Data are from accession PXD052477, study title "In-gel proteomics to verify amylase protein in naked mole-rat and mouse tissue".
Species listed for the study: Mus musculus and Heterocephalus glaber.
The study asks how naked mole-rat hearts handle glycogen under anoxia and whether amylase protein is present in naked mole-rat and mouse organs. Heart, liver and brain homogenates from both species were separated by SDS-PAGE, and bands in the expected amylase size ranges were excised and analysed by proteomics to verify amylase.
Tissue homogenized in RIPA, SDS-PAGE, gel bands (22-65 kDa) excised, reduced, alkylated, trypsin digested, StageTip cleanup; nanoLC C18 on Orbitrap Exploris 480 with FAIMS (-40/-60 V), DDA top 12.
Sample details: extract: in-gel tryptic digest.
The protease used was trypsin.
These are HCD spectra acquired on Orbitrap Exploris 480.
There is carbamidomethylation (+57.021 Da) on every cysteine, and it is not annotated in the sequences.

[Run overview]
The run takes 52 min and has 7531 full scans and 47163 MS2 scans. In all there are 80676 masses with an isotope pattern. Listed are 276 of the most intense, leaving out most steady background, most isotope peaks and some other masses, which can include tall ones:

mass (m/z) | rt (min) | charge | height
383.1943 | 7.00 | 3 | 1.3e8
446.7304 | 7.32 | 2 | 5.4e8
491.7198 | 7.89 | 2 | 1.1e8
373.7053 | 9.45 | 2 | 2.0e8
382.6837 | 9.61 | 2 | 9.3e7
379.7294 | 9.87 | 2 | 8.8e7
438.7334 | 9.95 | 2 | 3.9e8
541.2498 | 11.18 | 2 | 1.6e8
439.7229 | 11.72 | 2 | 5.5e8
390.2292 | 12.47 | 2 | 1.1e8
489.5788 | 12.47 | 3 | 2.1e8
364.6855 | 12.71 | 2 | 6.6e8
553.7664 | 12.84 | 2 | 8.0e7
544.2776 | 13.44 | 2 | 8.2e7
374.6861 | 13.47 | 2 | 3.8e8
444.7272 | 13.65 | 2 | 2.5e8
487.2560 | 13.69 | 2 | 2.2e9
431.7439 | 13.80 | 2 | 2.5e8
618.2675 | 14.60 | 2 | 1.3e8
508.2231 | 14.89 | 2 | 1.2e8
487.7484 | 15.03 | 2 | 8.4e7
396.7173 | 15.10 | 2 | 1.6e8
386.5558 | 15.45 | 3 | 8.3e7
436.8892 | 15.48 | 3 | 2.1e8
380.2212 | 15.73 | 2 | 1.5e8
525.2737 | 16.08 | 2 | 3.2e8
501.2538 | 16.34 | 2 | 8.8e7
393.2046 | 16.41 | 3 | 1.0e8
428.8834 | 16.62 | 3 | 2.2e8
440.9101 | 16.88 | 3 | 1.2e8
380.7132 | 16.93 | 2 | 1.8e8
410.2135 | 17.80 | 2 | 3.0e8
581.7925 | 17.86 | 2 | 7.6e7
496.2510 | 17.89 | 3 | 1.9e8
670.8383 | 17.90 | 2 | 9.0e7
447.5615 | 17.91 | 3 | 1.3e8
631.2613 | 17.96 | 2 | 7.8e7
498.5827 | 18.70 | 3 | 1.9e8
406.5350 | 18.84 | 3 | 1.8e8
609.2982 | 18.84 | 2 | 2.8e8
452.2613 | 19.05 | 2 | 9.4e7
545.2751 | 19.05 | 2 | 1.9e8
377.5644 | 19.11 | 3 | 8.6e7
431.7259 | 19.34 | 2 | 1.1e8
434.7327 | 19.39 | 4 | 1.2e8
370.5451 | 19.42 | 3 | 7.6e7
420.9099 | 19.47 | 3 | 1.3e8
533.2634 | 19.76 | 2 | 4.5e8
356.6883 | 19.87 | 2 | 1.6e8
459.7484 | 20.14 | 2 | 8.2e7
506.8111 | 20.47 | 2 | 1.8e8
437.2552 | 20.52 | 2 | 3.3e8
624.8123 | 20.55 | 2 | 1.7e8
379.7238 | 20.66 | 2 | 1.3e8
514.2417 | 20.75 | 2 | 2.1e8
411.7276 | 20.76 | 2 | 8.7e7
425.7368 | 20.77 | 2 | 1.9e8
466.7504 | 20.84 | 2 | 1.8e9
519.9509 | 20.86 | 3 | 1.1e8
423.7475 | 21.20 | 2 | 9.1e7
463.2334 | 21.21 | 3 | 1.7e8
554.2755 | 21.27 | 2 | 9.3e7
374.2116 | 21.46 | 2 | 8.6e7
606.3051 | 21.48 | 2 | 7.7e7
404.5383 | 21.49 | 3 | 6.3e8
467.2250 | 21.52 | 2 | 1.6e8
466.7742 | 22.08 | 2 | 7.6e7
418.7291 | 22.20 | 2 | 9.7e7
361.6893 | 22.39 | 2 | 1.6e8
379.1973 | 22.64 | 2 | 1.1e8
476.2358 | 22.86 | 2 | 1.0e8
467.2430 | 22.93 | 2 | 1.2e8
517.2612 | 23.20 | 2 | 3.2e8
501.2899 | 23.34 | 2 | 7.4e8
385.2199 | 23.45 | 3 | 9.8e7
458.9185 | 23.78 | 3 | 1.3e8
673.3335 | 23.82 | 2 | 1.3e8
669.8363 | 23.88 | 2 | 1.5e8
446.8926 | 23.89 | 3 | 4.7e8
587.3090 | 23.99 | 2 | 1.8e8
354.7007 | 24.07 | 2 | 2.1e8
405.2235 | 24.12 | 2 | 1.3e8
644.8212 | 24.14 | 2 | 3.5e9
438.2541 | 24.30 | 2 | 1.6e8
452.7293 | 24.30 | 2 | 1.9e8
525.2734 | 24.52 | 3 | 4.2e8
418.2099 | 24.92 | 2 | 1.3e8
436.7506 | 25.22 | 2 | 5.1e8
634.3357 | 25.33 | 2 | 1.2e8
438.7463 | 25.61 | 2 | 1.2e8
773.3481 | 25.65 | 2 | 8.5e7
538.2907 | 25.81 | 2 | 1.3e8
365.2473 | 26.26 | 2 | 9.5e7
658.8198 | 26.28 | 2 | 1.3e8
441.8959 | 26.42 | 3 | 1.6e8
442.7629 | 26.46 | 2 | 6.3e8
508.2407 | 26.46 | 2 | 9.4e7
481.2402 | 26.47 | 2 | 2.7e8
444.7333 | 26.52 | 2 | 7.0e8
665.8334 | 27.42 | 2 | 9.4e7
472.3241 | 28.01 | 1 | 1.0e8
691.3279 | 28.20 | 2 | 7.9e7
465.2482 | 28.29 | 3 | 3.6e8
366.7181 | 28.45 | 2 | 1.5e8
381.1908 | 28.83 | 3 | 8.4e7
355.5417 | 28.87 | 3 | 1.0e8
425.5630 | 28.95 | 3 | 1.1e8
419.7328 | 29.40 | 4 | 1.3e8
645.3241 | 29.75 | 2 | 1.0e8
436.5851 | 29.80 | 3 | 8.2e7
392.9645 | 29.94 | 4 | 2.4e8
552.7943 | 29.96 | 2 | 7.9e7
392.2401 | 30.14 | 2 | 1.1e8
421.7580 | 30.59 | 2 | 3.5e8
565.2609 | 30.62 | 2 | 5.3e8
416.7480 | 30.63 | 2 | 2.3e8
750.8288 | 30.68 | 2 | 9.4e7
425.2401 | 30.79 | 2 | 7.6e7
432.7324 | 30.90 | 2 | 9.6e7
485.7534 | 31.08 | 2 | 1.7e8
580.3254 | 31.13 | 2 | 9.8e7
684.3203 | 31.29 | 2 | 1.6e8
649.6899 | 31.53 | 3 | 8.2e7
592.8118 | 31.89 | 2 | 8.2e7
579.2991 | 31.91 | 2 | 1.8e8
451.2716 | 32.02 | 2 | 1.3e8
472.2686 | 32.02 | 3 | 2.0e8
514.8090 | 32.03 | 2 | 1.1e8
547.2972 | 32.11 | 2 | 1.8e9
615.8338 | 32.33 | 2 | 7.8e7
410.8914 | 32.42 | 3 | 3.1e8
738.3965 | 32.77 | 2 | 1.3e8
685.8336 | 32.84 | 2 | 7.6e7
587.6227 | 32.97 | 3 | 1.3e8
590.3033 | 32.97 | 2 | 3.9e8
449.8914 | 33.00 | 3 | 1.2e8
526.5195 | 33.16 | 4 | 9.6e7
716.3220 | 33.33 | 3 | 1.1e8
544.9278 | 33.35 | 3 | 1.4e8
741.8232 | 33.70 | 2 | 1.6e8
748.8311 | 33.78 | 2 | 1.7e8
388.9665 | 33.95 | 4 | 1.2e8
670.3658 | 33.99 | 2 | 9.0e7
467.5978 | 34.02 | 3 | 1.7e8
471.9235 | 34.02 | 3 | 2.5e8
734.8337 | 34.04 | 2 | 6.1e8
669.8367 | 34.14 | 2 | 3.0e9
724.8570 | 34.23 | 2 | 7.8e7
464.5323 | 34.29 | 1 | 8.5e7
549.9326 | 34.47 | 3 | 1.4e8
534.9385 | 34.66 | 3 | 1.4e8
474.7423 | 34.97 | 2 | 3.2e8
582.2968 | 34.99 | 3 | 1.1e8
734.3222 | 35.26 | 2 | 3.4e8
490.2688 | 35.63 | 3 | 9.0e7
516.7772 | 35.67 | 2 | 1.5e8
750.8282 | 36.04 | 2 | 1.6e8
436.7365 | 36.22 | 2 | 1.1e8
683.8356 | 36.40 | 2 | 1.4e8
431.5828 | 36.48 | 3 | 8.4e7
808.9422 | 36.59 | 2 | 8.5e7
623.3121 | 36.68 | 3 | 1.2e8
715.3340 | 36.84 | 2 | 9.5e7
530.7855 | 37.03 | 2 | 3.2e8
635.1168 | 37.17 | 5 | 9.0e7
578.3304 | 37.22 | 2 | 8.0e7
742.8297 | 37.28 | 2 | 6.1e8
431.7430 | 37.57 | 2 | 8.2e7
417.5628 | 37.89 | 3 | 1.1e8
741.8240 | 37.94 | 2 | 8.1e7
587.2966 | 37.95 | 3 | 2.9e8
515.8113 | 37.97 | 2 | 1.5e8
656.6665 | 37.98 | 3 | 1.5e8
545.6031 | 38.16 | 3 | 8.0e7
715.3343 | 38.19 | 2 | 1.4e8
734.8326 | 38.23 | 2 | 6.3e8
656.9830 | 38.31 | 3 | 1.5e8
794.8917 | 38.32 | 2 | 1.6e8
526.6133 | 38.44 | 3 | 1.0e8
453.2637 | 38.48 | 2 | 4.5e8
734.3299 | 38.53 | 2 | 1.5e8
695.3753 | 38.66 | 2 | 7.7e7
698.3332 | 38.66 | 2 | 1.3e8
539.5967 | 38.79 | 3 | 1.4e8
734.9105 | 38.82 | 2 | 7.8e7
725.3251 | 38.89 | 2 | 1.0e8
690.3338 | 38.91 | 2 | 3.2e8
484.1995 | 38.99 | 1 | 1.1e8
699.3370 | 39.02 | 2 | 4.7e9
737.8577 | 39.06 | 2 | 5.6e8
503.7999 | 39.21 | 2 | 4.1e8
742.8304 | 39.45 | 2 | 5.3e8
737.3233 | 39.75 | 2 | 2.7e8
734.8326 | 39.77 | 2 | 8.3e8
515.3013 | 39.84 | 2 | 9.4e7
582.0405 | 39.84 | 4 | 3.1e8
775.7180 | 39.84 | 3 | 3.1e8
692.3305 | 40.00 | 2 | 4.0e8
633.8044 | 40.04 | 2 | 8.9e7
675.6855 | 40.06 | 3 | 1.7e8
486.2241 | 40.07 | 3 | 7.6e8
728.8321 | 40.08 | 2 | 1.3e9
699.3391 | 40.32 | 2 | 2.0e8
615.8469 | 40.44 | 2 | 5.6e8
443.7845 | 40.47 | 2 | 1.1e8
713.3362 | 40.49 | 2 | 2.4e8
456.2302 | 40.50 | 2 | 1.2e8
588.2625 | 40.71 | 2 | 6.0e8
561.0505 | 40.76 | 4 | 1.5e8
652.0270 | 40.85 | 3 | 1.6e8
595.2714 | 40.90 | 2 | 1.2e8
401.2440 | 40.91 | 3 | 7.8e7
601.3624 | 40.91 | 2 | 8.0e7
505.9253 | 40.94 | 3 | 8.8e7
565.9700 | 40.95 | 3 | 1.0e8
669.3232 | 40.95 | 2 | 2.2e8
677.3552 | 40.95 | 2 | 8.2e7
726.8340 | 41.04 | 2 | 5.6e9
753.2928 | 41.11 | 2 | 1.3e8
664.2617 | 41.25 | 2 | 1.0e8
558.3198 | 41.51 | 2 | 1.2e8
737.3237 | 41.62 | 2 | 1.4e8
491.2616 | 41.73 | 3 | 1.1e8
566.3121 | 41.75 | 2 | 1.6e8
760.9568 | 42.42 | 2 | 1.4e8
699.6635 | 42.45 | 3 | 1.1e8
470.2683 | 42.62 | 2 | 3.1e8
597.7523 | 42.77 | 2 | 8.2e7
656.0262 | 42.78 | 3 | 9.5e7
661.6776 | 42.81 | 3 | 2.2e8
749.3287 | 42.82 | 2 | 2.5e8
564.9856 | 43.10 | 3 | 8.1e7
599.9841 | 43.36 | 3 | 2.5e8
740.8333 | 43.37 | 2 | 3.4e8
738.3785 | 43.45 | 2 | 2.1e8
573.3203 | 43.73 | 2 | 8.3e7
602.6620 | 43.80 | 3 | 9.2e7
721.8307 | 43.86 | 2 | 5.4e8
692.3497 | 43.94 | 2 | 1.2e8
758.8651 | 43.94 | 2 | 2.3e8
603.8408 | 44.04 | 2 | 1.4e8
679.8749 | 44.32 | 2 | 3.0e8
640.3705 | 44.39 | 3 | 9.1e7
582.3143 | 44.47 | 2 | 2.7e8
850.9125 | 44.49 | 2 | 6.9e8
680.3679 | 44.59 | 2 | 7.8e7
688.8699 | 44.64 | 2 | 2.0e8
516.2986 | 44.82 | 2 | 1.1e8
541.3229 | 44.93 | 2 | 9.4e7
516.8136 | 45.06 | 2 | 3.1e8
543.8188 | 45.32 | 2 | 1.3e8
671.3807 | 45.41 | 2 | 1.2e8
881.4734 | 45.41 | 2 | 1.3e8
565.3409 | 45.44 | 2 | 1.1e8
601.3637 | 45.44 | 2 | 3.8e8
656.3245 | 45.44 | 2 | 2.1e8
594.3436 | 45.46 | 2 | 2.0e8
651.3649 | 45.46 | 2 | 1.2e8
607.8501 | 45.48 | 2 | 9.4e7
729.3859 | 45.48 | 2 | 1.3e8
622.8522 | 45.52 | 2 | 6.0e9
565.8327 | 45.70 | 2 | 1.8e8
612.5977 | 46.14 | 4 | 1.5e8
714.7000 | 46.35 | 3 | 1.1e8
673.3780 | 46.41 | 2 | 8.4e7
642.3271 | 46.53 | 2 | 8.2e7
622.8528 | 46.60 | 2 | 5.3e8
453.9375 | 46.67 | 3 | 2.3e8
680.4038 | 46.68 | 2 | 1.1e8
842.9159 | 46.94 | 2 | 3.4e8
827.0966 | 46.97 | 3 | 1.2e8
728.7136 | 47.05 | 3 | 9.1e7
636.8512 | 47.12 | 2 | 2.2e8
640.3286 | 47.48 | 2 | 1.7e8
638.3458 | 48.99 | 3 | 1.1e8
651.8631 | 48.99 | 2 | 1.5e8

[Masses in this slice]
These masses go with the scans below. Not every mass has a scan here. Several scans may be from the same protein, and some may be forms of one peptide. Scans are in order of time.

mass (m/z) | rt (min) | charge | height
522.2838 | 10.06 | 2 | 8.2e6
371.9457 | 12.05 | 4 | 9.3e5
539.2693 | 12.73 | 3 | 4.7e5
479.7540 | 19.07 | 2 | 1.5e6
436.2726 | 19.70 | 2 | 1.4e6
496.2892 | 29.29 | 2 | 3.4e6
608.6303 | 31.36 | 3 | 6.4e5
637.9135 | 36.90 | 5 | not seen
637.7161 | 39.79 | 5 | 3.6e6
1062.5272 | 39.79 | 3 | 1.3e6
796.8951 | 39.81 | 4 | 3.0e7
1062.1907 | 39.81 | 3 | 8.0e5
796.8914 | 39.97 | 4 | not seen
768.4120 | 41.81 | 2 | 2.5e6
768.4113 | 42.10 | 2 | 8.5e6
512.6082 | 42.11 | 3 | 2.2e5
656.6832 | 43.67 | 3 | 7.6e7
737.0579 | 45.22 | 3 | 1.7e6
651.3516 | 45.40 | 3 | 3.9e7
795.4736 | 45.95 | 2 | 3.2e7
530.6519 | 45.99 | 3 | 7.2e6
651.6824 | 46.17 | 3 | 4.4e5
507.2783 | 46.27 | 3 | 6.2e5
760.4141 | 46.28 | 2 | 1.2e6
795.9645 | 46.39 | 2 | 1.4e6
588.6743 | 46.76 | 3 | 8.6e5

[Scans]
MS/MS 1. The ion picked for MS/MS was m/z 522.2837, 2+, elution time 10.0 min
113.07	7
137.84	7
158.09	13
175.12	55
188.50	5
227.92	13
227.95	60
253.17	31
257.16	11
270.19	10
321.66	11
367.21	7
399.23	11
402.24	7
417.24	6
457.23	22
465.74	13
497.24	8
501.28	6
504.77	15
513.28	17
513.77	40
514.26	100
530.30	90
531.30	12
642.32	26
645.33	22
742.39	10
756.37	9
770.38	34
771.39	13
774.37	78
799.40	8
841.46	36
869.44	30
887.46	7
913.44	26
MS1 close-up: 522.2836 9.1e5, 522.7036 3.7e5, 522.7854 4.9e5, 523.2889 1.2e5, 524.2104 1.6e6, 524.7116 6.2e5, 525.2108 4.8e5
Assigned peaks: y1 +R (175.12) | y3 +QV (402.24) | y4 +Q (530.30) | y5 +D (645.33) | y6 +E (774.37) | y7 2+ +R (465.74) | b2 +LR (270.19) | b3 +E (399.23) | b4 +D (514.26) | b5 +Q (642.32) | b5 2+ (321.66) | b6 +Q (770.38) | b7 +V (869.44) | y1-NH3 (158.09) | y2-NH3 (257.16) | y6-H2O (756.37) | y7-NH3 (913.44) | y7-NH3 2+ (457.23) | b2-NH3 (253.17) | b4-NH3 (497.24) | a6 (742.39) | a7 (841.46) | p-H2O 2+ (513.28) | p-NH3 2+ (513.77)
Suggested sequence: LREDQQVR
Chance of being right: 0.99
From: Enoyl-CoA hydratase domain-containing protein 2, mitochondrial isoform X1 (Echdc2, A0AAX6QB20, Heterocephalus glaber)

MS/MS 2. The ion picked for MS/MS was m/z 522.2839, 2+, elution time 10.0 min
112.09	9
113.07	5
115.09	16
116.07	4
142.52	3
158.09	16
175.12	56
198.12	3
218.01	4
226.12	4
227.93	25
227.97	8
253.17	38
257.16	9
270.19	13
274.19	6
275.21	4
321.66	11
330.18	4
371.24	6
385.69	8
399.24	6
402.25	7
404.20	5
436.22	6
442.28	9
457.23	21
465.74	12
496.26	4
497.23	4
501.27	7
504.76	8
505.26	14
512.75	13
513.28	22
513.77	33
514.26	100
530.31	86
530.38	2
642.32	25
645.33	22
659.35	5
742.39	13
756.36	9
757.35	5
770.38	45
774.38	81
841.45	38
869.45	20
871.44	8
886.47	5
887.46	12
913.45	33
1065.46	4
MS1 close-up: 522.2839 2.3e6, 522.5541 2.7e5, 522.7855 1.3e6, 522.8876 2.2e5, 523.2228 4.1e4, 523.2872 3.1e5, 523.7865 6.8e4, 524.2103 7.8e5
The same precursor as scan 1 and at about the same time. Shared peaks include that scan's b6, b7, y1, y3, y4, y5, y6 and y7 2+.
Assigned peaks: y1 +R (175.12) | y2 +V (274.19) | y3 +Q (402.25) | y4 +Q (530.31) | y5 +D (645.33) | y6 +E (774.38) | y7 2+ +R (465.74) | b2 +LR (270.19) | b3 +E (399.24) | b4 +D (514.26) | b5 +Q (642.32) | b5 2+ (321.66) | b6 +Q (770.38) | b6 2+ (385.69) | b7 +V (869.45) | y1-NH3 (158.09) | y2-NH3 (257.16) | y6-H2O (756.36) | y6-NH3 (757.35) | y7-NH3 (913.45) | y7-NH3 2+ (457.23) | b2-NH3 (253.17) | b4-H2O (496.26) | b4-NH3 (497.23) | a3 (371.24) | a6 (742.39) | a7 (841.45) | p-H2O 2+ (513.28) | p-NH3 2+ (513.77) | immonium R-NH3 (112.09)
Suggested sequence: LREDQQVR
Chance of being right: 0.99
From: Enoyl-CoA hydratase domain-containing protein 2, mitochondrial isoform X1 (Echdc2, A0AAX6QB20, Heterocephalus glaber)

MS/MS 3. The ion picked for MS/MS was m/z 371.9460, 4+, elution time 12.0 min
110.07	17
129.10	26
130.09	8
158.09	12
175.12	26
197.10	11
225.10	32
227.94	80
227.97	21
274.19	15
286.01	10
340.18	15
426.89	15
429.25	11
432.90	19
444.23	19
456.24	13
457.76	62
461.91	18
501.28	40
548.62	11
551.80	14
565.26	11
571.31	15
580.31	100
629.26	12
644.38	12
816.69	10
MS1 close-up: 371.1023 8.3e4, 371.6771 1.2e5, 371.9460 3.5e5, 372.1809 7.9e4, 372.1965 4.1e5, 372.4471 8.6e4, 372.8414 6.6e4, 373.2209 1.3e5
Assigned peaks: y1 +R (175.12) | y2 +V (274.19) | y5 +EIQ (644.38) | y7 2+ +GR (429.25) | y8 2+ +G (457.76) | y9 2+ +S (501.28) | y10 2+ +T (551.80) | y11 2+ +G (580.31) | y12 3+ +H (432.90) | y13 3+ +S (461.91) | y1-NH3 (158.09) | y11-H2O 2+ (571.31) | SH-CO internal (197.10) | SH internal (225.10) | immonium H (110.07)
Suggested sequence: TSHGTSGGREIQVR
Chance of being right: 0.99
From: Enoyl-CoA hydratase domain-containing protein 2, mitochondrial isoform X1 (Echdc2, A0AAX6QB20, Heterocephalus glaber)

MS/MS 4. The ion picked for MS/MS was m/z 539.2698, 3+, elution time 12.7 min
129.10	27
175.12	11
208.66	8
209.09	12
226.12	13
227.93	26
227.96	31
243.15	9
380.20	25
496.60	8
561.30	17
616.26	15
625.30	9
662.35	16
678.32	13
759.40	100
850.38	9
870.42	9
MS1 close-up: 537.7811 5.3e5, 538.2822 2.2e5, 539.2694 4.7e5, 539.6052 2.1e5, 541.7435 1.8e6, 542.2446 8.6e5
Assigned peaks: y1 +R (175.12) | y4 +KEE (561.30) | y5 +T (662.35) | y6 +P (759.40) | y6 2+ (380.20) | b2 +NK (243.15) | b5 +EED (616.26) | y7-NH3 (870.42) | y11-H2O 2+ (678.32) | b2-NH3 (226.12)
Suggested sequence: NKEEDLQPTKEER
Chance of being right: 0.99
From: Endoplasmic reticulum lectin (Erlec1, A0AAX6Q8D6, Heterocephalus glaber)

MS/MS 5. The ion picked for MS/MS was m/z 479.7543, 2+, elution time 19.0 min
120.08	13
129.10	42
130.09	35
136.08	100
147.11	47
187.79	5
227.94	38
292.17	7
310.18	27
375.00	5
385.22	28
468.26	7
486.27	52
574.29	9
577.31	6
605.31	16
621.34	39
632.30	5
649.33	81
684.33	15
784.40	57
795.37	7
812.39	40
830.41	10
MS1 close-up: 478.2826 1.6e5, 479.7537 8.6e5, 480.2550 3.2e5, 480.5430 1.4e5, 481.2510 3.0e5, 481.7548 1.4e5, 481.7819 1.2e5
Assigned peaks: y1 +K (147.11) | y2 +Y (310.18) | y4 +TY (574.29) | b3 +RLD (385.22) | b4 +T (486.27) | b5 +Y (649.33) | b6 +Y (812.39) | y1-H2O (129.10) | y1-NH3 (130.09) | y2-H2O (292.17) | b4-H2O (468.26) | b5-NH3 (632.30) | b6-NH3 (795.37) | a5 (621.34) | a6 (784.40) | immonium Y (136.08)
Suggested sequence: RLDTYYK
Chance of being right: 0.95
From: Adenylate kinase isoenzyme 1 (Ak1, G5BLG1, Heterocephalus glaber)

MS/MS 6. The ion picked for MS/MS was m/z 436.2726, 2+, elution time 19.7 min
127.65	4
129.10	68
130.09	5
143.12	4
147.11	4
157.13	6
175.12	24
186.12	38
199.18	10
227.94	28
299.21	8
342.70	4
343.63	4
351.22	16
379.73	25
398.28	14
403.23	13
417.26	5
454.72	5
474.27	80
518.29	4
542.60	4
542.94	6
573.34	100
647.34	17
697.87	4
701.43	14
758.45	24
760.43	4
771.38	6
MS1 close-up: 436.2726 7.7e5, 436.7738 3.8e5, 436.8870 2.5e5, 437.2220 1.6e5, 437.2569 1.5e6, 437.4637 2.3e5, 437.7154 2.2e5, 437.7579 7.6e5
Assigned peaks: y1 +R (175.12) | y3 +ID (403.23) | y4 +A (474.27) | y5 +V (573.34) | y6 +K (701.43) | y6 2+ (351.22) | y7 +G (758.45) | y7 2+ (379.73) | b3 +LGK (299.21) | b4 +V (398.28) | y6-NH3 2+ (342.70) | a2 (143.12) | GK internal (186.12)
Suggested sequence: LGKVAIDR
Chance of being right: 0.99
From: Enoyl-CoA hydratase domain-containing protein 2, mitochondrial isoform X1 (Echdc2, A0AAX6QB20, Heterocephalus glaber)

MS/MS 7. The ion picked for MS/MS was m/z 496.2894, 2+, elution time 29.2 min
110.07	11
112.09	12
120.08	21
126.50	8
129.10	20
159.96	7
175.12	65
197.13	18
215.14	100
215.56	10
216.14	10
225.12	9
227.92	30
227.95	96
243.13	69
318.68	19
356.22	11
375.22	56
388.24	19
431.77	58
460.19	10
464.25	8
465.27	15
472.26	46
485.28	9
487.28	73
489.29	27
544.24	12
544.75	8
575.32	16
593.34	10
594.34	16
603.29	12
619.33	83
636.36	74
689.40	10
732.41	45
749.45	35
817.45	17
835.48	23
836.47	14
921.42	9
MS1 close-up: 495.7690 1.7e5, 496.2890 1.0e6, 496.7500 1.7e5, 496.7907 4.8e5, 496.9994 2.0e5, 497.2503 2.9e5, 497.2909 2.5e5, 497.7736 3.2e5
Assigned peaks: y1 +R (175.12) | y3 +GR (388.24) | y4 +T (489.29) | y5 +F (636.36) | y5 2+ (318.68) | y6 +I (749.45) | y6 2+ (375.22) | y7 2+ +L (431.77) | b2 +EL (243.13) | b3 +I (356.22) | b7 (817.45) | y4-NH3 (472.26) | y5-NH3 (619.33) | y6-NH3 (732.41) | b2-H2O (225.12) | a2 (215.14) | p-H2O 2+ (487.28) | immonium R-NH3 (112.09) | immonium F (120.08)
Suggested sequence: ELIFTGRR
Chance of being right: 0.99
From: Enoyl-CoA hydratase domain-containing protein 2, mitochondrial isoform X1 (Echdc2, A0AAX6QB20, Heterocephalus glaber)

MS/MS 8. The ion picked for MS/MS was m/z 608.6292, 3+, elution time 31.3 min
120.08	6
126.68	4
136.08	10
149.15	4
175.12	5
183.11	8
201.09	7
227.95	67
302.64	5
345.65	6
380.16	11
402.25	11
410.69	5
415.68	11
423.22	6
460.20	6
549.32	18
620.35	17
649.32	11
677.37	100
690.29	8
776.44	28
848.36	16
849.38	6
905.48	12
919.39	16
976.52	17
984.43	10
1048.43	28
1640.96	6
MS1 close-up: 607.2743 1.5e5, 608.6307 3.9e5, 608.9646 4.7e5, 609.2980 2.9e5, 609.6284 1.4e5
Assigned peaks: y1 +R (175.12) | y3 +VQ (402.25) | y4 +F (549.32) | y5 +A (620.35) | y6 +G (677.37) | y7 +V (776.44) | y8 +E (905.48) | y9 +A (976.52) | b5 (690.29) | b5 2+ (345.65) | b7 +SA (848.36) | b8 +A (919.39) | b8 2+ (460.20) | b9 +E (1048.43) | b6-H2O 2+ (380.16) | b7-H2O 2+ (415.68) | AE internal (201.09) | immonium F (120.08)
Suggested sequence: EREQM[Oxidation]SAAEVGAFVQR
Chance of being right: 0.99
From: Enoyl-CoA hydratase domain-containing protein 2, mitochondrial isoform X1 (Echdc2, A0AAX6QB20, Heterocephalus glaber)

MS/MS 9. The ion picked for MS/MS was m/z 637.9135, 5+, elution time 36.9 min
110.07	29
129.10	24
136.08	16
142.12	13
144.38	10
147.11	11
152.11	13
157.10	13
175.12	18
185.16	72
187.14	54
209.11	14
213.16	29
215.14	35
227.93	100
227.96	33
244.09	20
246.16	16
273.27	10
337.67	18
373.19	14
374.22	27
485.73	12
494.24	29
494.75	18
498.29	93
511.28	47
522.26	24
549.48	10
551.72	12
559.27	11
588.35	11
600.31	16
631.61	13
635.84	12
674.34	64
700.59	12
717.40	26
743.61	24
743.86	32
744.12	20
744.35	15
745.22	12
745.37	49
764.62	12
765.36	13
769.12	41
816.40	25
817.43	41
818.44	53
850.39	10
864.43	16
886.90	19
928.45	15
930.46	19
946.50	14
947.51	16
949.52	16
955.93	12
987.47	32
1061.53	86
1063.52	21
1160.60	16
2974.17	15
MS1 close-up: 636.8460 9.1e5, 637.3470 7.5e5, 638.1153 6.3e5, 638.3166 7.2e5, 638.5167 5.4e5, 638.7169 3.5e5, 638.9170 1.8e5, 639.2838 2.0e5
Assigned peaks: y1 +R (175.12) | y2 +A (246.16) | y3 +Q (374.22) | y4 +H (511.28) | y5 +Y (674.34) | y5 2+ (337.67) | y6 +A (745.37) | y6 2+ (373.19) | y7 +A (816.40) | y8 +N (930.46) | y9 +G (987.47) | y9 2+ (494.24) | y16 2+ (886.90) | y21 3+ (765.36) | b2 +LT (215.14) | b10 (949.52) | y9-NH3 2+ (485.73) | a2 (187.14) | immonium H (110.07) | immonium Y (136.08)
Suggested sequence: LTGVEAHALGLVN[Deamidated]HAVDQNEEGNAAYHQAR
Chance of being right: 0.50
Could also be: LTGVEAHALGLVNHAVDQN[Deamidated]EEGNAAYHQAR (0.30); LTGVEAHALGLVNHAVDQ[Deamidated]NEEGNAAYHQAR (0.10)
From: Enoyl-CoA hydratase domain-containing protein 2, mitochondrial isoform X1 (Echdc2, A0AAX6QB20, Heterocephalus glaber)

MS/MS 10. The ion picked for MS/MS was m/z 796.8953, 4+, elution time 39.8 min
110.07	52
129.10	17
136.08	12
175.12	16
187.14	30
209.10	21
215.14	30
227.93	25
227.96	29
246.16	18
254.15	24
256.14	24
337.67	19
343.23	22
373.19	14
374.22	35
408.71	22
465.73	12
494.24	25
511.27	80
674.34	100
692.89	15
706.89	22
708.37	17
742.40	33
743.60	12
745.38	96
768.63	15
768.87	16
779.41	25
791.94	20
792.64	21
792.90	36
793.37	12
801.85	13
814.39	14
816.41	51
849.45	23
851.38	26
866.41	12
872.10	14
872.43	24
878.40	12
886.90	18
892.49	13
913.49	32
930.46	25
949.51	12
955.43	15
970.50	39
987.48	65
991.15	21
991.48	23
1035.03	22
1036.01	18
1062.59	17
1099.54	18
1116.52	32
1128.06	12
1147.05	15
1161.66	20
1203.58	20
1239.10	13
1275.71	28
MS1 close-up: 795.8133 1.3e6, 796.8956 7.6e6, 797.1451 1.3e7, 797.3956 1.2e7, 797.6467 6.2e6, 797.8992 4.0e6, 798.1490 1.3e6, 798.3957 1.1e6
Assigned peaks: y1 +R (175.12) | y2 +A (246.16) | y3 +Q (374.22) | y4 +H (511.27) | y4 2+ (256.14) | y5 +Y (674.34) | y5 2+ (337.67) | y6 +A (745.38) | y6 2+ (373.19) | y7 +A (816.41) | y7 2+ (408.71) | y8 +N (930.46) | y8 2+ (465.73) | y9 +G (987.48) | y9 2+ (494.24) | y10 +E (1116.52) | y14 2+ (801.85) | y15 2+ +V (851.38) | y16 2+ +A (886.90) | y17 2+ +H (955.43) | y22 2+ (1203.58) | y23 2+ +A (1239.10) | y29 4+ (768.63) | b2 +LT (215.14) | b7 (708.37) | b9 +AL (892.49) | b10 +G (949.51) | b11 +L (1062.59) | b12 +V (1161.66) | b13 +N (1275.71) | b14 2+ +H (706.89) | b15 2+ +A (742.40) | b16 2+ +V (791.94) | b17 2+ +D (849.45) | b18 2+ +Q (913.49) | b19 2+ +N (970.50) | b20 2+ +E (1035.03) | b21 2+ +E (1099.54) | b22 2+ +G (1128.06) | b3-H2O (254.15) | a2 (187.14) | p-NH3 4+ (792.64) | AH internal (209.10) | immonium H (110.07) | immonium Y (136.08) | p-NH3 4+ M+1 (792.90)
Suggested sequence: LTGVEAHALGLVNHAVDQNEEGNAAYHQAR
Chance of being right: 0.99
From: Enoyl-CoA hydratase domain-containing protein 2, mitochondrial isoform X1 (Echdc2, A0AAX6QB20, Heterocephalus glaber)

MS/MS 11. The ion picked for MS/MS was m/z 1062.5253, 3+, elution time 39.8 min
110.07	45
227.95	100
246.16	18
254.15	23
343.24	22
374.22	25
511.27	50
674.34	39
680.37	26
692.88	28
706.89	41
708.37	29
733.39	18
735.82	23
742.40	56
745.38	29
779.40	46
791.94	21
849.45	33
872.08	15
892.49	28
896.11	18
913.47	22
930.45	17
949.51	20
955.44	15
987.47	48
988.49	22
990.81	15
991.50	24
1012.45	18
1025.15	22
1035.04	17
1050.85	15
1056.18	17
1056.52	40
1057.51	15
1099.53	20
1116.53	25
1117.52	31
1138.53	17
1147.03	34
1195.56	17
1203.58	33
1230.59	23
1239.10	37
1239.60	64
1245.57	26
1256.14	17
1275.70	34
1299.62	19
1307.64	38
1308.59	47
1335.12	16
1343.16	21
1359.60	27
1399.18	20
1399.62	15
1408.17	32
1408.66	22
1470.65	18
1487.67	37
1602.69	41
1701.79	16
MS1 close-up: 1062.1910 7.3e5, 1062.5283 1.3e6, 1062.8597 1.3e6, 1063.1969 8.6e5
Assigned peaks: y2 +AR (246.16) | y3 +Q (374.22) | y4 +H (511.27) | y5 +Y (674.34) | y6 +A (745.38) | y8 +NA (930.45) | y9 +G (987.47) | y10 +E (1116.53) | y11 +E (1245.57) | y12 +N (1359.60) | y13 +Q (1487.67) | y14 +D (1602.69) | y17 2+ +HAV (955.44) | y18 2+ +N (1012.45) | y21 2+ +GLV (1147.03) | y22 2+ +L (1203.58) | y23 2+ +A (1239.10) | y24 2+ +H (1307.64) | y25 2+ +A (1343.16) | y28 3+ +GVE (990.81) | b7 (708.37) | b8 +A (779.40) | b9 +L (892.49) | b10 +G (949.51) | b13 +LVN (1275.70) | b14 2+ +H (706.89) | b15 2+ +A (742.40) | b16 2+ +V (791.94) | b17 2+ +D (849.45) | b18 2+ +Q (913.47) | b20 2+ +NE (1035.04) | b21 2+ +E (1099.53) | b25 2+ (1256.14) | y13-NH3 (1470.65) | y13-NH3 2+ (735.82) | y21-NH3 2+ (1138.53) | y23-NH3 2+ (1230.59) | y26-NH3 2+ (1399.18) | b3-H2O (254.15) | b15-H2O 2+ (733.39) | a7 (680.37) | p-H2O 3+ (1056.18) | p-NH3 3+ (1056.52) | immonium H (110.07) | y10 M+1 (1117.52) | y23 2+ M+1 (1239.60)
Suggested sequence: LTGVEAHALGLVNHAVDQNEEGNAAYHQAR with an M+1 precursor
Chance of being right: 0.99
From: Enoyl-CoA hydratase domain-containing protein 2, mitochondrial isoform X1 (Echdc2, A0AAX6QB20, Heterocephalus glaber)

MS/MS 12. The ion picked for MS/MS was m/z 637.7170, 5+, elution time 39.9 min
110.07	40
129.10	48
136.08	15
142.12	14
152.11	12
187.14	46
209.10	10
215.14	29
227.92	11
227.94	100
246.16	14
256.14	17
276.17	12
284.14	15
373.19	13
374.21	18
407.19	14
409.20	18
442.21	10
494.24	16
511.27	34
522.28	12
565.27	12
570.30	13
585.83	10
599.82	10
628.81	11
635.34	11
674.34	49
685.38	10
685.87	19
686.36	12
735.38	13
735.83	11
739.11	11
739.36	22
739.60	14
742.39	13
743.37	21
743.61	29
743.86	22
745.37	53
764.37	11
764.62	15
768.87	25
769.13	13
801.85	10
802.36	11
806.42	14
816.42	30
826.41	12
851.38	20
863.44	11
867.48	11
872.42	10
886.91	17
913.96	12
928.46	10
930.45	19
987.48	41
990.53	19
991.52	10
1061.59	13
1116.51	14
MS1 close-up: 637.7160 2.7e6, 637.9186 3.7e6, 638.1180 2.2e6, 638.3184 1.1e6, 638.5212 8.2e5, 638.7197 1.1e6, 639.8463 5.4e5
The same neutral mass as scan 10, in a different charge state and at about the same time. Shared peaks include scan 10's y7, y8, y9, y9 2+, y10, y14 2+, y15 2+ and y16 2+.
Assigned peaks: y2 +AR (246.16) | y3 +Q (374.21) | y4 +H (511.27) | y4 2+ (256.14) | y5 +Y (674.34) | y6 +A (745.37) | y6 2+ (373.19) | y7 +A (816.42) | y8 +N (930.45) | y9 +G (987.48) | y9 2+ (494.24) | y10 +E (1116.51) | y14 2+ (801.85) | y15 2+ +V (851.38) | y16 2+ +A (886.91) | y23 3+ (826.41) | b2 +LT (215.14) | b15 2+ (742.39) | y13-NH3 2+ (735.83) | a2 (187.14) | AH internal (209.10) | immonium H (110.07) | immonium Y (136.08) | y14 2+ M+1 (802.36)
Suggested sequence: LTGVEAHALGLVNHAVDQNEEGNAAYHQAR
Chance of being right: 0.90
From: Enoyl-CoA hydratase domain-containing protein 2, mitochondrial isoform X1 (Echdc2, A0AAX6QB20, Heterocephalus glaber)

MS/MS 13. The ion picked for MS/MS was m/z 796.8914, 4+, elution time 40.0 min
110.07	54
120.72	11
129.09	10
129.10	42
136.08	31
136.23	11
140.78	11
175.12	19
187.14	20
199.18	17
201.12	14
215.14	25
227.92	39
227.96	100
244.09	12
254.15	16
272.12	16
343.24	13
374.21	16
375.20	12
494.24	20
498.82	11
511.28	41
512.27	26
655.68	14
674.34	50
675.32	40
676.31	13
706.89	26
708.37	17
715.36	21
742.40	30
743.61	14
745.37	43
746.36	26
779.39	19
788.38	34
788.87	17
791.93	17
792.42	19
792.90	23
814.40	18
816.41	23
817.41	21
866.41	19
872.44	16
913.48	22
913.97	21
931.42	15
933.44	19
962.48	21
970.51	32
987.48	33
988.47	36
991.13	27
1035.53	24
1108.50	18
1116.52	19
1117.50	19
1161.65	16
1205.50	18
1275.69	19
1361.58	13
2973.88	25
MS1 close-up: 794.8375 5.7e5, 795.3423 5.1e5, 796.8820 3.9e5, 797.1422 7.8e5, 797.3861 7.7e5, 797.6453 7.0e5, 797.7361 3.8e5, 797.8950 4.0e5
The same neutral mass as scan 12, at another charge and at about the same time. Recurring here: scan 12's y3, y4, y5, y6, y7, y9, y9 2+ and y10.
Assigned peaks: y1 +R (175.12) | y3 +QA (374.21) | y4 +H (511.28) | y5 +Y (674.34) | y6 +A (745.37) | y7 +A (816.41) | y9 +GN (987.48) | y9 2+ (494.24) | y10 +E (1116.52) | b2 +LT (215.14) | b7 (708.37) | b12 (1161.65) | b13 +N (1275.69) | b14 2+ +H (706.89) | b15 2+ +A (742.40) | b16 2+ +V (791.93) | b18 2+ +DQ (913.48) | b19 2+ +N (970.51) | b3-H2O (254.15) | a2 (187.14) | immonium H (110.07) | immonium Y (136.08)
Suggested sequence: LTGVEAHALGLVNHAVDQNEEGNAAYHQAR
Chance of being right: 0.99
From: Enoyl-CoA hydratase domain-containing protein 2, mitochondrial isoform X1 (Echdc2, A0AAX6QB20, Heterocephalus glaber)

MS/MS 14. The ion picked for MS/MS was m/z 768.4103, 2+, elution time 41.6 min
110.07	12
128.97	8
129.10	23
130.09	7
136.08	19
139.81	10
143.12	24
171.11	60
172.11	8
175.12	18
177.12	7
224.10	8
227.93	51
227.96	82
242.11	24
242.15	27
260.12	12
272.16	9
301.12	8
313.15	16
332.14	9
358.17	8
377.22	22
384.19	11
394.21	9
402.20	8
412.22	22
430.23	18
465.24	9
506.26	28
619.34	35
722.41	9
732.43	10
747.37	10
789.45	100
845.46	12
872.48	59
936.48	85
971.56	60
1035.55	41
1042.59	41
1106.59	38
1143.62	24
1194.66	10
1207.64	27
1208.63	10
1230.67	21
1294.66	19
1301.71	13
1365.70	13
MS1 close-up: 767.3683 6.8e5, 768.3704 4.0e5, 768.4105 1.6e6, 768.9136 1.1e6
Assigned peaks: y1 +R (175.12) | y3 +TT (377.22) | y4 +E (506.26) | y5 +I (619.34) | y6 +L (732.43) | y7 +G (789.45) | y8 +M[Oxidation] (936.48) | y9 +V (1035.55) | y10 +A (1106.59) | y11 +T (1207.64) | y12 +S (1294.66) | y13 +A (1365.70) | b2 +VA (171.11) | b3 +A (242.15) | b5 +ST (430.23) | b8 +AVM[Oxidation] (747.37) | y8-CH4SO (872.48) | y10-CH4SO (1042.59) | y12-CH4SO (1230.67) | y13-CH4SO (1301.71) | b5-H2O (412.22) | a2 (143.12) | AST-H2O internal (242.11) | AST internal (260.12)
Suggested sequence: VAASTAVM[Oxidation]GLIETTR
Chance of being right: 0.99
From: Enoyl-CoA hydratase domain-containing protein 2, mitochondrial isoform X1 (Echdc2, A0AAX6QB20, Heterocephalus glaber)

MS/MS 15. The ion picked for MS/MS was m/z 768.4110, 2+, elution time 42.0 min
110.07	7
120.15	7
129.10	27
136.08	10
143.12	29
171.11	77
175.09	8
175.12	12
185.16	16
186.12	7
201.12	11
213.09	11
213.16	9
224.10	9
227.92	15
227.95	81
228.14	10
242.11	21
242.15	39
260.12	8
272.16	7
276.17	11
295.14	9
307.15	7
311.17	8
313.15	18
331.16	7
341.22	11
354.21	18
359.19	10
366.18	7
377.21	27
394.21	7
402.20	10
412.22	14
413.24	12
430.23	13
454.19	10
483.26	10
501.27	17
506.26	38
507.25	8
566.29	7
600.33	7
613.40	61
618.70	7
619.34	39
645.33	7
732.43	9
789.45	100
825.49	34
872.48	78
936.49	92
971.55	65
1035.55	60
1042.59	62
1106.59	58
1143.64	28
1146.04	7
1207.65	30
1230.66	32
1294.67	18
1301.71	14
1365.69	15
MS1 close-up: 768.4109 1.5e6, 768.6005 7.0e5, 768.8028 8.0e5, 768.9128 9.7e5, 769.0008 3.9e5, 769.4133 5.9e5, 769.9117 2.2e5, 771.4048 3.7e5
The same precursor as scan 14 and at about the same time. The peaks in common include that scan's y6, y7, y8, y9, y10, y11, y12 and y13.
Assigned peaks: y1 +R (175.12) | y2 +T (276.17) | y3 +T (377.21) | y4 +E (506.26) | y5 +I (619.34) | y6 +L (732.43) | y7 +G (789.45) | y8 +M[Oxidation] (936.49) | y9 +V (1035.55) | y10 +A (1106.59) | y11 +T (1207.65) | y12 +S (1294.67) | y13 +A (1365.69) | b2 +VA (171.11) | b3 +A (242.15) | b5 +ST (430.23) | b6 +A (501.27) | b7 +V (600.33) | y8-CH4SO (872.48) | y9-CH4SO (971.55) | y10-CH4SO (1042.59) | y11-CH4SO (1143.64) | y13-CH4SO (1301.71) | b4-H2O (311.17) | b5-H2O (412.22) | b6-H2O (483.26) | a2 (143.12) | AST-H2O internal (242.11) | AST internal (260.12) | TAV internal (272.16) | AAST internal (331.16) | STAV internal (359.19)
Suggested sequence: VAASTAVM[Oxidation]GLIETTR
Chance of being right: 0.99
From: Enoyl-CoA hydratase domain-containing protein 2, mitochondrial isoform X1 (Echdc2, A0AAX6QB20, Heterocephalus glaber)

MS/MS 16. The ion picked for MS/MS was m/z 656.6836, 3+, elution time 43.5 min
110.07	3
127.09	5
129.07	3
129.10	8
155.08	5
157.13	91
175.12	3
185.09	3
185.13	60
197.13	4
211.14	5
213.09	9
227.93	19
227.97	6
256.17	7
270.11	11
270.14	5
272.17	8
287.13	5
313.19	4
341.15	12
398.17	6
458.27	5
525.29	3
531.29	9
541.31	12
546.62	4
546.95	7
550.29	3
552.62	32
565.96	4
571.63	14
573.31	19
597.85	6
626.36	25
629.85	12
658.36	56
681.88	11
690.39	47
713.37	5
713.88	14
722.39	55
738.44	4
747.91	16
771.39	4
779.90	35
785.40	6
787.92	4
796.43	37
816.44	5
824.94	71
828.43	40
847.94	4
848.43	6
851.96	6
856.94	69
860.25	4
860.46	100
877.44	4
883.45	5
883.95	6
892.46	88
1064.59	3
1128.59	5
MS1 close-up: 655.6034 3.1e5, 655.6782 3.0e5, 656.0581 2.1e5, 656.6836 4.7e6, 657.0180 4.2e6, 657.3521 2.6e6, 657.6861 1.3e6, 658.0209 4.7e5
Assigned peaks: y1 +R (175.12) | y2 +P (272.17) | y7 2+ (458.27) | y9 2+ +TE (573.31) | y10 2+ +I (629.85) | y11 2+ +G (658.36) | y12 2+ +Q (722.39) | y13 2+ +D (779.90) | y14 2+ +P (828.43) | y15 2+ +G (856.94) | y15 3+ (571.63) | y16 2+ +A (892.46) | b2 +AL (185.13) | b3 +A (256.17) | b4 +G (313.19) | y4-NH3 (525.29) | y6-CH4SO (738.44) | y9-NH3 (1128.59) | y9-CH4SO 2+ (541.31) | y10-CH4SO 2+ (597.85) | y11-CH4SO 2+ (626.36) | y12-CH4SO 2+ (690.39) | y12-NH3 2+ (713.88) | y13-NH3 2+ (771.39) | y14-CH4SO 2+ (796.43) | y15-CH4SO 2+ (824.94) | y15-H2O 2+ (847.94) | y15-NH3 2+ (848.43) | y16-CH4SO 2+ (860.46) | y16-H2O 2+ (883.45) | y16-NH3 2+ (883.95) | a2 (157.13) | GP-CO internal (127.09) | AG internal (129.07) | GP internal (155.08) | PD-CO internal (185.09) | PD internal (213.09) | GPD internal (270.11) | PDQ internal (341.15) | GPDQ internal (398.17)
Suggested sequence: ALAGPDQGITEILM[Oxidation]NRPR
Chance of being right: 0.99
From: Enoyl-CoA hydratase domain-containing protein 2, mitochondrial isoform X1 (Echdc2, A0AAX6QB20, Heterocephalus glaber)

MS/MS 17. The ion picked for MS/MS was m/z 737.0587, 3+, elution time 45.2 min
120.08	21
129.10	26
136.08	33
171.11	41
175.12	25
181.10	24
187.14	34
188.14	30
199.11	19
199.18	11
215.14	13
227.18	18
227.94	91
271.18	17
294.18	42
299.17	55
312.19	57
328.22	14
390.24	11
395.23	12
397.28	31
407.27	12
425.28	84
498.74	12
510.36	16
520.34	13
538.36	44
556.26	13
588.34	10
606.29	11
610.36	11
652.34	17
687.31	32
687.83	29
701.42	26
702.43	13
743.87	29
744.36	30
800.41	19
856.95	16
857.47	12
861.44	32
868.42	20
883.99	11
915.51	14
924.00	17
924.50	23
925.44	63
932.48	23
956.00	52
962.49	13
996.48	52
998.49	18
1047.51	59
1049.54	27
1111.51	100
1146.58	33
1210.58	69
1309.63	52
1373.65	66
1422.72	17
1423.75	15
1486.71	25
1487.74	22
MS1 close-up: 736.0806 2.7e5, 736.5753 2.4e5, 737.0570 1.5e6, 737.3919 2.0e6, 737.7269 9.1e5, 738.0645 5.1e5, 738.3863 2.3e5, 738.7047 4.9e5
Assigned peaks: y1 +R (175.12) | y5 (652.34) | y7 +SE (868.42) | y8 +G (925.44) | y9 +A (996.48) | y9 2+ (498.74) | y10 +D (1111.51) | y10 2+ (556.26) | y11 +V (1210.58) | y12 +Y (1373.65) | y12 2+ (687.31) | y13 +L (1486.71) | y13 2+ (743.87) | y14 2+ +L (800.41) | y15 2+ +L (856.95) | y17 2+ +PT (956.00) | b2 +IG (171.11) | b3 +Q (299.17) | b6 +PTL (610.36) | y5-CH4SO (588.34) | y8-CH4SO (861.44) | y9-CH4SO (932.48) | y10-CH4SO (1047.51) | y11-CH4SO (1146.58) | y12-CH4SO (1309.63) | y13-CH4SO (1422.72) | y17-CH4SO 2+ (924.00) | a3 (271.18) | PT-H2O internal (181.10) | TL-CO internal (187.14) | PT internal (199.11) | LL-CO internal (199.18) | TL internal (215.14) | LL internal (227.18) | PTL-H2O internal (294.18) | PTL internal (312.19) | TLL internal (328.22) | LLY internal (390.24) | PTLL internal (425.28) | PTLLL internal (538.36) | PTLLLY internal (701.42) | immonium Y (136.08) | y17-CH4SO 2+ M+1 (924.50)
Suggested sequence: IGQPTLLLYVDAGSETM[Oxidation]TKR
Chance of being right: 0.99
From: Adenylate kinase isoenzyme 1 (Ak1, G5BLG1, Heterocephalus glaber)

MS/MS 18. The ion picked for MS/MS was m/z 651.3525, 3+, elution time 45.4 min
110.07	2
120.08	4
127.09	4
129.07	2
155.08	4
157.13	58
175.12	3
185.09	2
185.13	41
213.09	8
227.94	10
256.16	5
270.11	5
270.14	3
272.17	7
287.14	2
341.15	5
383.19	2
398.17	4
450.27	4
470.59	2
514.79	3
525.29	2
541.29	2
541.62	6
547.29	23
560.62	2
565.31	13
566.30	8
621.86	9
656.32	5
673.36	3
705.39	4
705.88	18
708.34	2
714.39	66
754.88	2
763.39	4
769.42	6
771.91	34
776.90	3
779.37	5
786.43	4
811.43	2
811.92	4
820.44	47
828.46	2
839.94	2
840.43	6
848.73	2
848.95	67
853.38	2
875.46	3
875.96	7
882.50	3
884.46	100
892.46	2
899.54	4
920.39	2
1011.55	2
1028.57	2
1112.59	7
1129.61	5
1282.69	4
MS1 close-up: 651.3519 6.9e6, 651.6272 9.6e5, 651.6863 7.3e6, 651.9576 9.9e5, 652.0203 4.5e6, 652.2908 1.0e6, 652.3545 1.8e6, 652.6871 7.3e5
Relative to scan 16, this peptide measures about 15.99 Da lighter. The peaks in common include that scan's b2, b3, y1 and y2. Moved by the same mass, divided by the ion's charge: that scan's y7 2+ to 450.27, y9 2+ to 565.31, y10 2+ to 621.86, y12 2+ to 714.39, y13 2+ to 771.91.
Assigned peaks: y1 +R (175.12) | y2 +P (272.17) | y5 +MNR (673.36) | y6 +L (786.43) | y7 2+ +I (450.27) | y8 +E (1028.57) | y8 2+ (514.79) | y9 +T (1129.61) | y9 2+ (565.31) | y10 2+ +I (621.86) | y12 2+ +QG (714.39) | y13 2+ +D (771.91) | y14 2+ +P (820.44) | y15 2+ +G (848.95) | y15 3+ (566.30) | y16 2+ +A (884.46) | b2 +AL (185.13) | b3 +A (256.16) | y4-NH3 (525.29) | y6-NH3 (769.42) | y7-NH3 (882.50) | y8-NH3 (1011.55) | y9-NH3 (1112.59) | y11-NH3 (1282.69) | y12-H2O 2+ (705.39) | y12-NH3 2+ (705.88) | y13-NH3 2+ (763.39) | y14-H2O 2+ (811.43) | y14-NH3 2+ (811.92) | y15-H2O 2+ (839.94) | y15-NH3 2+ (840.43) | y16-H2O 2+ (875.46) | y16-NH3 2+ (875.96) | a2 (157.13) | GP-CO internal (127.09) | AG internal (129.07) | GP internal (155.08) | PD-CO internal (185.09) | PD internal (213.09) | GPD internal (270.11) | PDQ internal (341.15) | GPDQ internal (398.17)
Suggested sequence: ALAGPDQGITEILMNRPR
Chance of being right: 0.99
From: Enoyl-CoA hydratase domain-containing protein 2, mitochondrial isoform X1 (Echdc2, A0AAX6QB20, Heterocephalus glaber)

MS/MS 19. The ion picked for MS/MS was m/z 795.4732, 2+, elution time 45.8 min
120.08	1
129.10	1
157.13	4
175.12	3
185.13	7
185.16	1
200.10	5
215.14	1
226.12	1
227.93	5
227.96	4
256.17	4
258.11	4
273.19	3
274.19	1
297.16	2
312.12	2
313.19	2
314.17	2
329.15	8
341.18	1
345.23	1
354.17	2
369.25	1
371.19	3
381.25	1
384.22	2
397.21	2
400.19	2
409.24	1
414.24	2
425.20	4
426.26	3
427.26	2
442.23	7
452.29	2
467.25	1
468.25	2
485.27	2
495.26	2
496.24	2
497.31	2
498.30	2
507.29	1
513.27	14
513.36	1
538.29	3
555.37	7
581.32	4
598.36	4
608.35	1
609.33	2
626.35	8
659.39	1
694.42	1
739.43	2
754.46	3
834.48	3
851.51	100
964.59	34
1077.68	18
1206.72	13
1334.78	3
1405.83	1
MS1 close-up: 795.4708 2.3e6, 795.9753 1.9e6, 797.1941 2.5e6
Assigned peaks: y1 +R (175.12) | y2 +V (274.19) | y3 +A (345.23) | y7 (754.46) | y8 +P (851.51) | y8 2+ (426.26) | y9 +L (964.59) | y10 +I (1077.68) | y11 +E (1206.72) | y12 +Q (1334.78) | y13 +A (1405.83) | b2 +AL (185.13) | b3 +A (256.17) | b4 +Q (384.22) | b5 +E (513.27) | b6 +I (626.35) | b7 +L (739.43) | y8-NH3 (834.48) | b5-H2O (495.26) | b5-NH3 (496.24) | b6-NH3 (609.33) | a2 (157.13) | a5 (485.27) | a6 (598.36) | AQ internal (200.10) | PQ internal (226.12) | QE internal (258.11) | PQA internal (297.16) | LAQ internal (313.19) | AQE internal (329.15) | QEI internal (371.19) | PIAV internal (381.25) | LAQE internal (442.23) | ILPQ internal (452.29) | PQAPI internal (507.29)
Suggested sequence: ALAQEILPQAPIAVR
Chance of being right: 0.99
From: Enoyl-CoA hydratase domain-containing protein 2, mitochondrial isoform X1 (Echdc2, A0AAX6QB20, Heterocephalus glaber)

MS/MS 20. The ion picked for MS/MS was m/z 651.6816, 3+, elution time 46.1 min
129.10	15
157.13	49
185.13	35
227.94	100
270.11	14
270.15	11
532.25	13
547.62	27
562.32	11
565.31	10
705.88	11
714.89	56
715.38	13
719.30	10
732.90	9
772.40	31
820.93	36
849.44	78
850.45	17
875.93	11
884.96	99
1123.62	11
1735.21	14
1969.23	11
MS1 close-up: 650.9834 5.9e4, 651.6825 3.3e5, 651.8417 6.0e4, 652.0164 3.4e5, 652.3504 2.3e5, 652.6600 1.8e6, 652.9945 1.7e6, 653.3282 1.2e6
Relative to scan 18, this peptide measures about 0.99 Da heavier. Shared peaks include that scan's b2 and y9 2+. Shifted by that mass, divided by the ion's charge: scan 18's y12 2+ to 714.89, y13 2+ to 772.40, y14 2+ to 820.93, y15 2+ to 849.44, y16 2+ to 884.96.
Assigned peaks: y9 2+ (565.31) | y12 2+ +Q[Deamidated]GI (714.89) | y13 2+ +D (772.40) | y14 2+ +P (820.93) | y15 2+ +G (849.44) | y16 2+ +A (884.96) | b2 +AL (185.13) | y12-H2O 2+ (705.88) | a2 (157.13) | GPD internal (270.11)
Suggested sequence: ALAGPDQ[Deamidated]GITEILMNRPR
Chance of being right: 0.65
Could also be: ALAGPDQGITEILMN[Deamidated]RPR (0.20)
From: Enoyl-CoA hydratase domain-containing protein 2, mitochondrial isoform X1 (Echdc2, A0AAX6QB20, Heterocephalus glaber)

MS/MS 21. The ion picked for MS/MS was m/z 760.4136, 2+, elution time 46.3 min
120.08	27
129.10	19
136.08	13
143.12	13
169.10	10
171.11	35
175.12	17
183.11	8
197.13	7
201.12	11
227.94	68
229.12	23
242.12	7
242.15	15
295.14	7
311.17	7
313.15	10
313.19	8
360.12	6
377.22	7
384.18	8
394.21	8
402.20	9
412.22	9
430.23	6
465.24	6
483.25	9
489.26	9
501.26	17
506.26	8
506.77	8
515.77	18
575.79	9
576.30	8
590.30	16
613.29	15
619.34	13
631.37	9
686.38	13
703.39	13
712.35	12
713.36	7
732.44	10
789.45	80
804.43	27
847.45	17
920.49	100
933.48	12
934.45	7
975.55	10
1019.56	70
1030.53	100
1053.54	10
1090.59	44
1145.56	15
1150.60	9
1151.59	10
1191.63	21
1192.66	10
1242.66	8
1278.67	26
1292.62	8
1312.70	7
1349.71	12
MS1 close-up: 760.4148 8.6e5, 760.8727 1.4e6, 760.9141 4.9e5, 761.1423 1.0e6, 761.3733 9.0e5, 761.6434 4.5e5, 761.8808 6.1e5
Relative to scan 14, this peptide measures about 15.99 Da lighter. Shared peaks include scan 14's b2, b3, b5, y1, y3, y4, y5 and y7. Moved by the same mass: that scan's y8 to 920.49, y9 to 1019.56, y10 to 1090.59, y11 to 1191.63, y12 to 1278.67.
Assigned peaks: y1 +R (175.12) | y3 +TT (377.22) | y4 +E (506.26) | y5 +I (619.34) | y7 +GL (789.45) | y8 +M (920.49) | y9 +V (1019.56) | y10 +A (1090.59) | y11 +T (1191.63) | y12 +S (1278.67) | y13 +A (1349.71) | b2 +VA (171.11) | b3 +A (242.15) | b5 +ST (430.23) | b6 +A (501.26) | b4-H2O (311.17) | b5-H2O (412.22) | b6-H2O (483.25) | b8-H2O (713.36) | a2 (143.12)
Suggested sequence: VAASTAVMGLIETTR
Chance of being right: 0.99
From: Enoyl-CoA hydratase domain-containing protein 2, mitochondrial isoform X1 (Echdc2, A0AAX6QB20, Heterocephalus glaber)
Probably co-isolated: LDFDPETITWQR, 2+, precursor 760.87. Ions: b2 (229.12) | y3 (489.26) | y4 (590.30) | y5 (703.39) | y6 (804.43) | y7 (933.48) | y8 (1030.53) | y9 (1145.56) | y10 (1292.62)

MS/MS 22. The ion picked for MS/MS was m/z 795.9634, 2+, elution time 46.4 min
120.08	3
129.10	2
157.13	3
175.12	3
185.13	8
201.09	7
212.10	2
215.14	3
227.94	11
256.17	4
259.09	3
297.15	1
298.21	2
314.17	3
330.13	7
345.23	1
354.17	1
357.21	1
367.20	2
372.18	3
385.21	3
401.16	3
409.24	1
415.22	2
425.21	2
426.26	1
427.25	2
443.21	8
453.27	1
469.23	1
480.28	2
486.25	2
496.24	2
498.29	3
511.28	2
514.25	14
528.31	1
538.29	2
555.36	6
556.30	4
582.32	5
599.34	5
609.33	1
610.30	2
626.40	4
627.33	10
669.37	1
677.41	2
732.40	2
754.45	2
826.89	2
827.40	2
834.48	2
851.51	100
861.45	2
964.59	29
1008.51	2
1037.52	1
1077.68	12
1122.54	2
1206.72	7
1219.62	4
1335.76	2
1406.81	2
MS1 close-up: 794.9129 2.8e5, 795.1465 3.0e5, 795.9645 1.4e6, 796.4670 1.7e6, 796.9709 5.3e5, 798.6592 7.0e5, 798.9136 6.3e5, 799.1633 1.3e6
Relative to scan 19, the neutral mass is about 0.98 Da heavier. Recurring here: scan 19's y1, y3, y7, y8, y8 2+, y9, y10 and y11. Moved by the same mass: that scan's b4 to 385.21, b5 to 514.25, b6 to 627.33, y12 to 1335.76, y13 to 1406.81.
Assigned peaks: y1 +R (175.12) | y3 +AV (345.23) | y5 +PI (555.36) | y6 +A (626.40) | y7 +Q (754.45) | y8 +P (851.51) | y8 2+ (426.26) | y9 +L (964.59) | y10 +I (1077.68) | y11 +E (1206.72) | y12 +Q[Deamidated] (1335.76) | y13 +A (1406.81) | b2 +AL (185.13) | b3 +A (256.17) | b4 +Q[Deamidated] (385.21) | b5 +E (514.25) | b6 +I (627.33) | y8-NH3 (834.48) | b4-H2O (367.20) | b5-H2O (496.24) | b6-H2O (609.33) | b6-NH3 (610.30) | a2 (157.13) | a4 (357.21) | a5 (486.25) | a6 (599.34) | AQ[Deamidated] internal (201.09) | Q[Deamidated]E internal (259.09) | PQA internal (297.15) | LAQ[Deamidated] internal (314.17) | AQ[Deamidated]E internal (330.13) | Q[Deamidated]EI internal (372.18) | LAQ[Deamidated]E internal (443.21) | EILP internal (453.27)
Suggested sequence: ALAQ[Deamidated]EILPQAPIAVR
Chance of being right: 0.99
From: Enoyl-CoA hydratase domain-containing protein 2, mitochondrial isoform X1 (Echdc2, A0AAX6QB20, Heterocephalus glaber)

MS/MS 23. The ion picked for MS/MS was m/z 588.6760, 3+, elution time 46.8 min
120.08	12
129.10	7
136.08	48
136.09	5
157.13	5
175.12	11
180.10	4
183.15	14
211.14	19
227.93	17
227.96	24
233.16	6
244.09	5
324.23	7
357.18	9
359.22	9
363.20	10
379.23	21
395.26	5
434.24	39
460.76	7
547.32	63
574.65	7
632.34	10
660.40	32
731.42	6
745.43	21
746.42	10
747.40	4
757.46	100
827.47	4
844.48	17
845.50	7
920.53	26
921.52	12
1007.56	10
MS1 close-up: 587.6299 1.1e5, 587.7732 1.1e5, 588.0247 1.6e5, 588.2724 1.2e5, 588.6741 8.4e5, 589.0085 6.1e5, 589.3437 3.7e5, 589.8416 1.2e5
Assigned peaks: y1 +R (175.12) | y3 +ST (363.20) | y4 +A (434.24) | y5 +L (547.32) | y6 +L (660.40) | y7 +P (757.46) | y7 2+ (379.23) | y8 +Y (920.53) | y8 2+ (460.76) | b5 (632.34) | b6 +L (745.43) | b8 +VY (1007.56) | b7-NH3 (827.47) | a2 (233.16) | PL-CO internal (183.15) | PL internal (211.14) | DQ internal (244.09) | PLL internal (324.23) | DQL internal (357.18) | PLLA internal (395.26) | immonium F (120.08) | immonium Y (136.08)
Suggested sequence: LFKDQLVYPLLASTR
Chance of being right: 0.99
From: F-box only protein 7 (Fbxo7, A0AAX6P6P7, Heterocephalus glaber)

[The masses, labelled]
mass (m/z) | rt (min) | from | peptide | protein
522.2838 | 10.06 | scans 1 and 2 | LREDQQVR | Echdc2
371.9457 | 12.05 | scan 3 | TSHGTSGGREIQVR | Echdc2
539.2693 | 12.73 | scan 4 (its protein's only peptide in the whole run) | NKEEDLQPTKEER | Erlec1 (rests on one peptide)
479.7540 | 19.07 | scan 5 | RLDTYYK | Ak1
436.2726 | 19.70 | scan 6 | LGKVAIDR | Echdc2
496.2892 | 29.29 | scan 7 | ELIFTGRR | Echdc2
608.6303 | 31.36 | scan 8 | EREQM[Oxidation]SAAEVGAFVQR | Echdc2
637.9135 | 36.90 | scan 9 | LTGVEAHALGLVN[Deamidated]HAVDQNEEGNAAYHQAR (uncertain) | Echdc2
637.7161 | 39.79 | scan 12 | LTGVEAHALGLVNHAVDQNEEGNAAYHQAR | Echdc2
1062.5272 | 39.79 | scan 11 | LTGVEAHALGLVNHAVDQNEEGNAAYHQAR with an M+1 precursor | Echdc2
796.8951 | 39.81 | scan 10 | LTGVEAHALGLVNHAVDQNEEGNAAYHQAR | Echdc2
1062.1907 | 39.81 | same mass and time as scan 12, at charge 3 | LTGVEAHALGLVNHAVDQNEEGNAAYHQAR | Echdc2
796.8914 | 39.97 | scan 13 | LTGVEAHALGLVNHAVDQNEEGNAAYHQAR | Echdc2
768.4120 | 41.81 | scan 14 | VAASTAVM[Oxidation]GLIETTR | Echdc2
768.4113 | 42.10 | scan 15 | VAASTAVM[Oxidation]GLIETTR | Echdc2
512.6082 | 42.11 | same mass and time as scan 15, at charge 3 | VAASTAVM[Oxidation]GLIETTR | Echdc2
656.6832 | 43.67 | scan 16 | ALAGPDQGITEILM[Oxidation]NRPR | Echdc2
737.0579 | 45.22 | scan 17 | IGQPTLLLYVDAGSETM[Oxidation]TKR | Ak1
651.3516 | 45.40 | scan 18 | ALAGPDQGITEILMNRPR | Echdc2
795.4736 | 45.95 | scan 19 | ALAQEILPQAPIAVR | Echdc2
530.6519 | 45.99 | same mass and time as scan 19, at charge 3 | ALAQEILPQAPIAVR | Echdc2
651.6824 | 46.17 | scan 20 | ALAGPDQ[Deamidated]GITEILMNRPR (site uncertain) | Echdc2
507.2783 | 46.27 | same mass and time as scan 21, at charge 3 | VAASTAVMGLIETTR | Echdc2
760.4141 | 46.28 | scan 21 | VAASTAVMGLIETTR | Echdc2
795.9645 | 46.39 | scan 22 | ALAQ[Deamidated]EILPQAPIAVR | Echdc2
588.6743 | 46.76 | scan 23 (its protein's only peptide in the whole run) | LFKDQLVYPLLASTR | Fbxo7 (rests on one peptide)

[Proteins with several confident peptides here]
- Scans 1, 2, 3, 6, 7, 8, 9, 10, 11, 12, 13, 14, 15, 16, 18, 19, 20, 21 and 22: 9 peptides of Enoyl-CoA hydratase domain-containing protein 2, mitochondrial isoform X1 (Echdc2, A0AAX6QB20, Heterocephalus glaber). These scans cover residues 32-63, 83-90, 110-125, 163-177 and 200-260 of its 304 residues.
- Scans 5 and 17: 2 peptides of Adenylate kinase isoenzyme 1 (Ak1, G5BLG1, Heterocephalus glaber). These scans cover residues 125-144 and 165-171 of its 210 residues.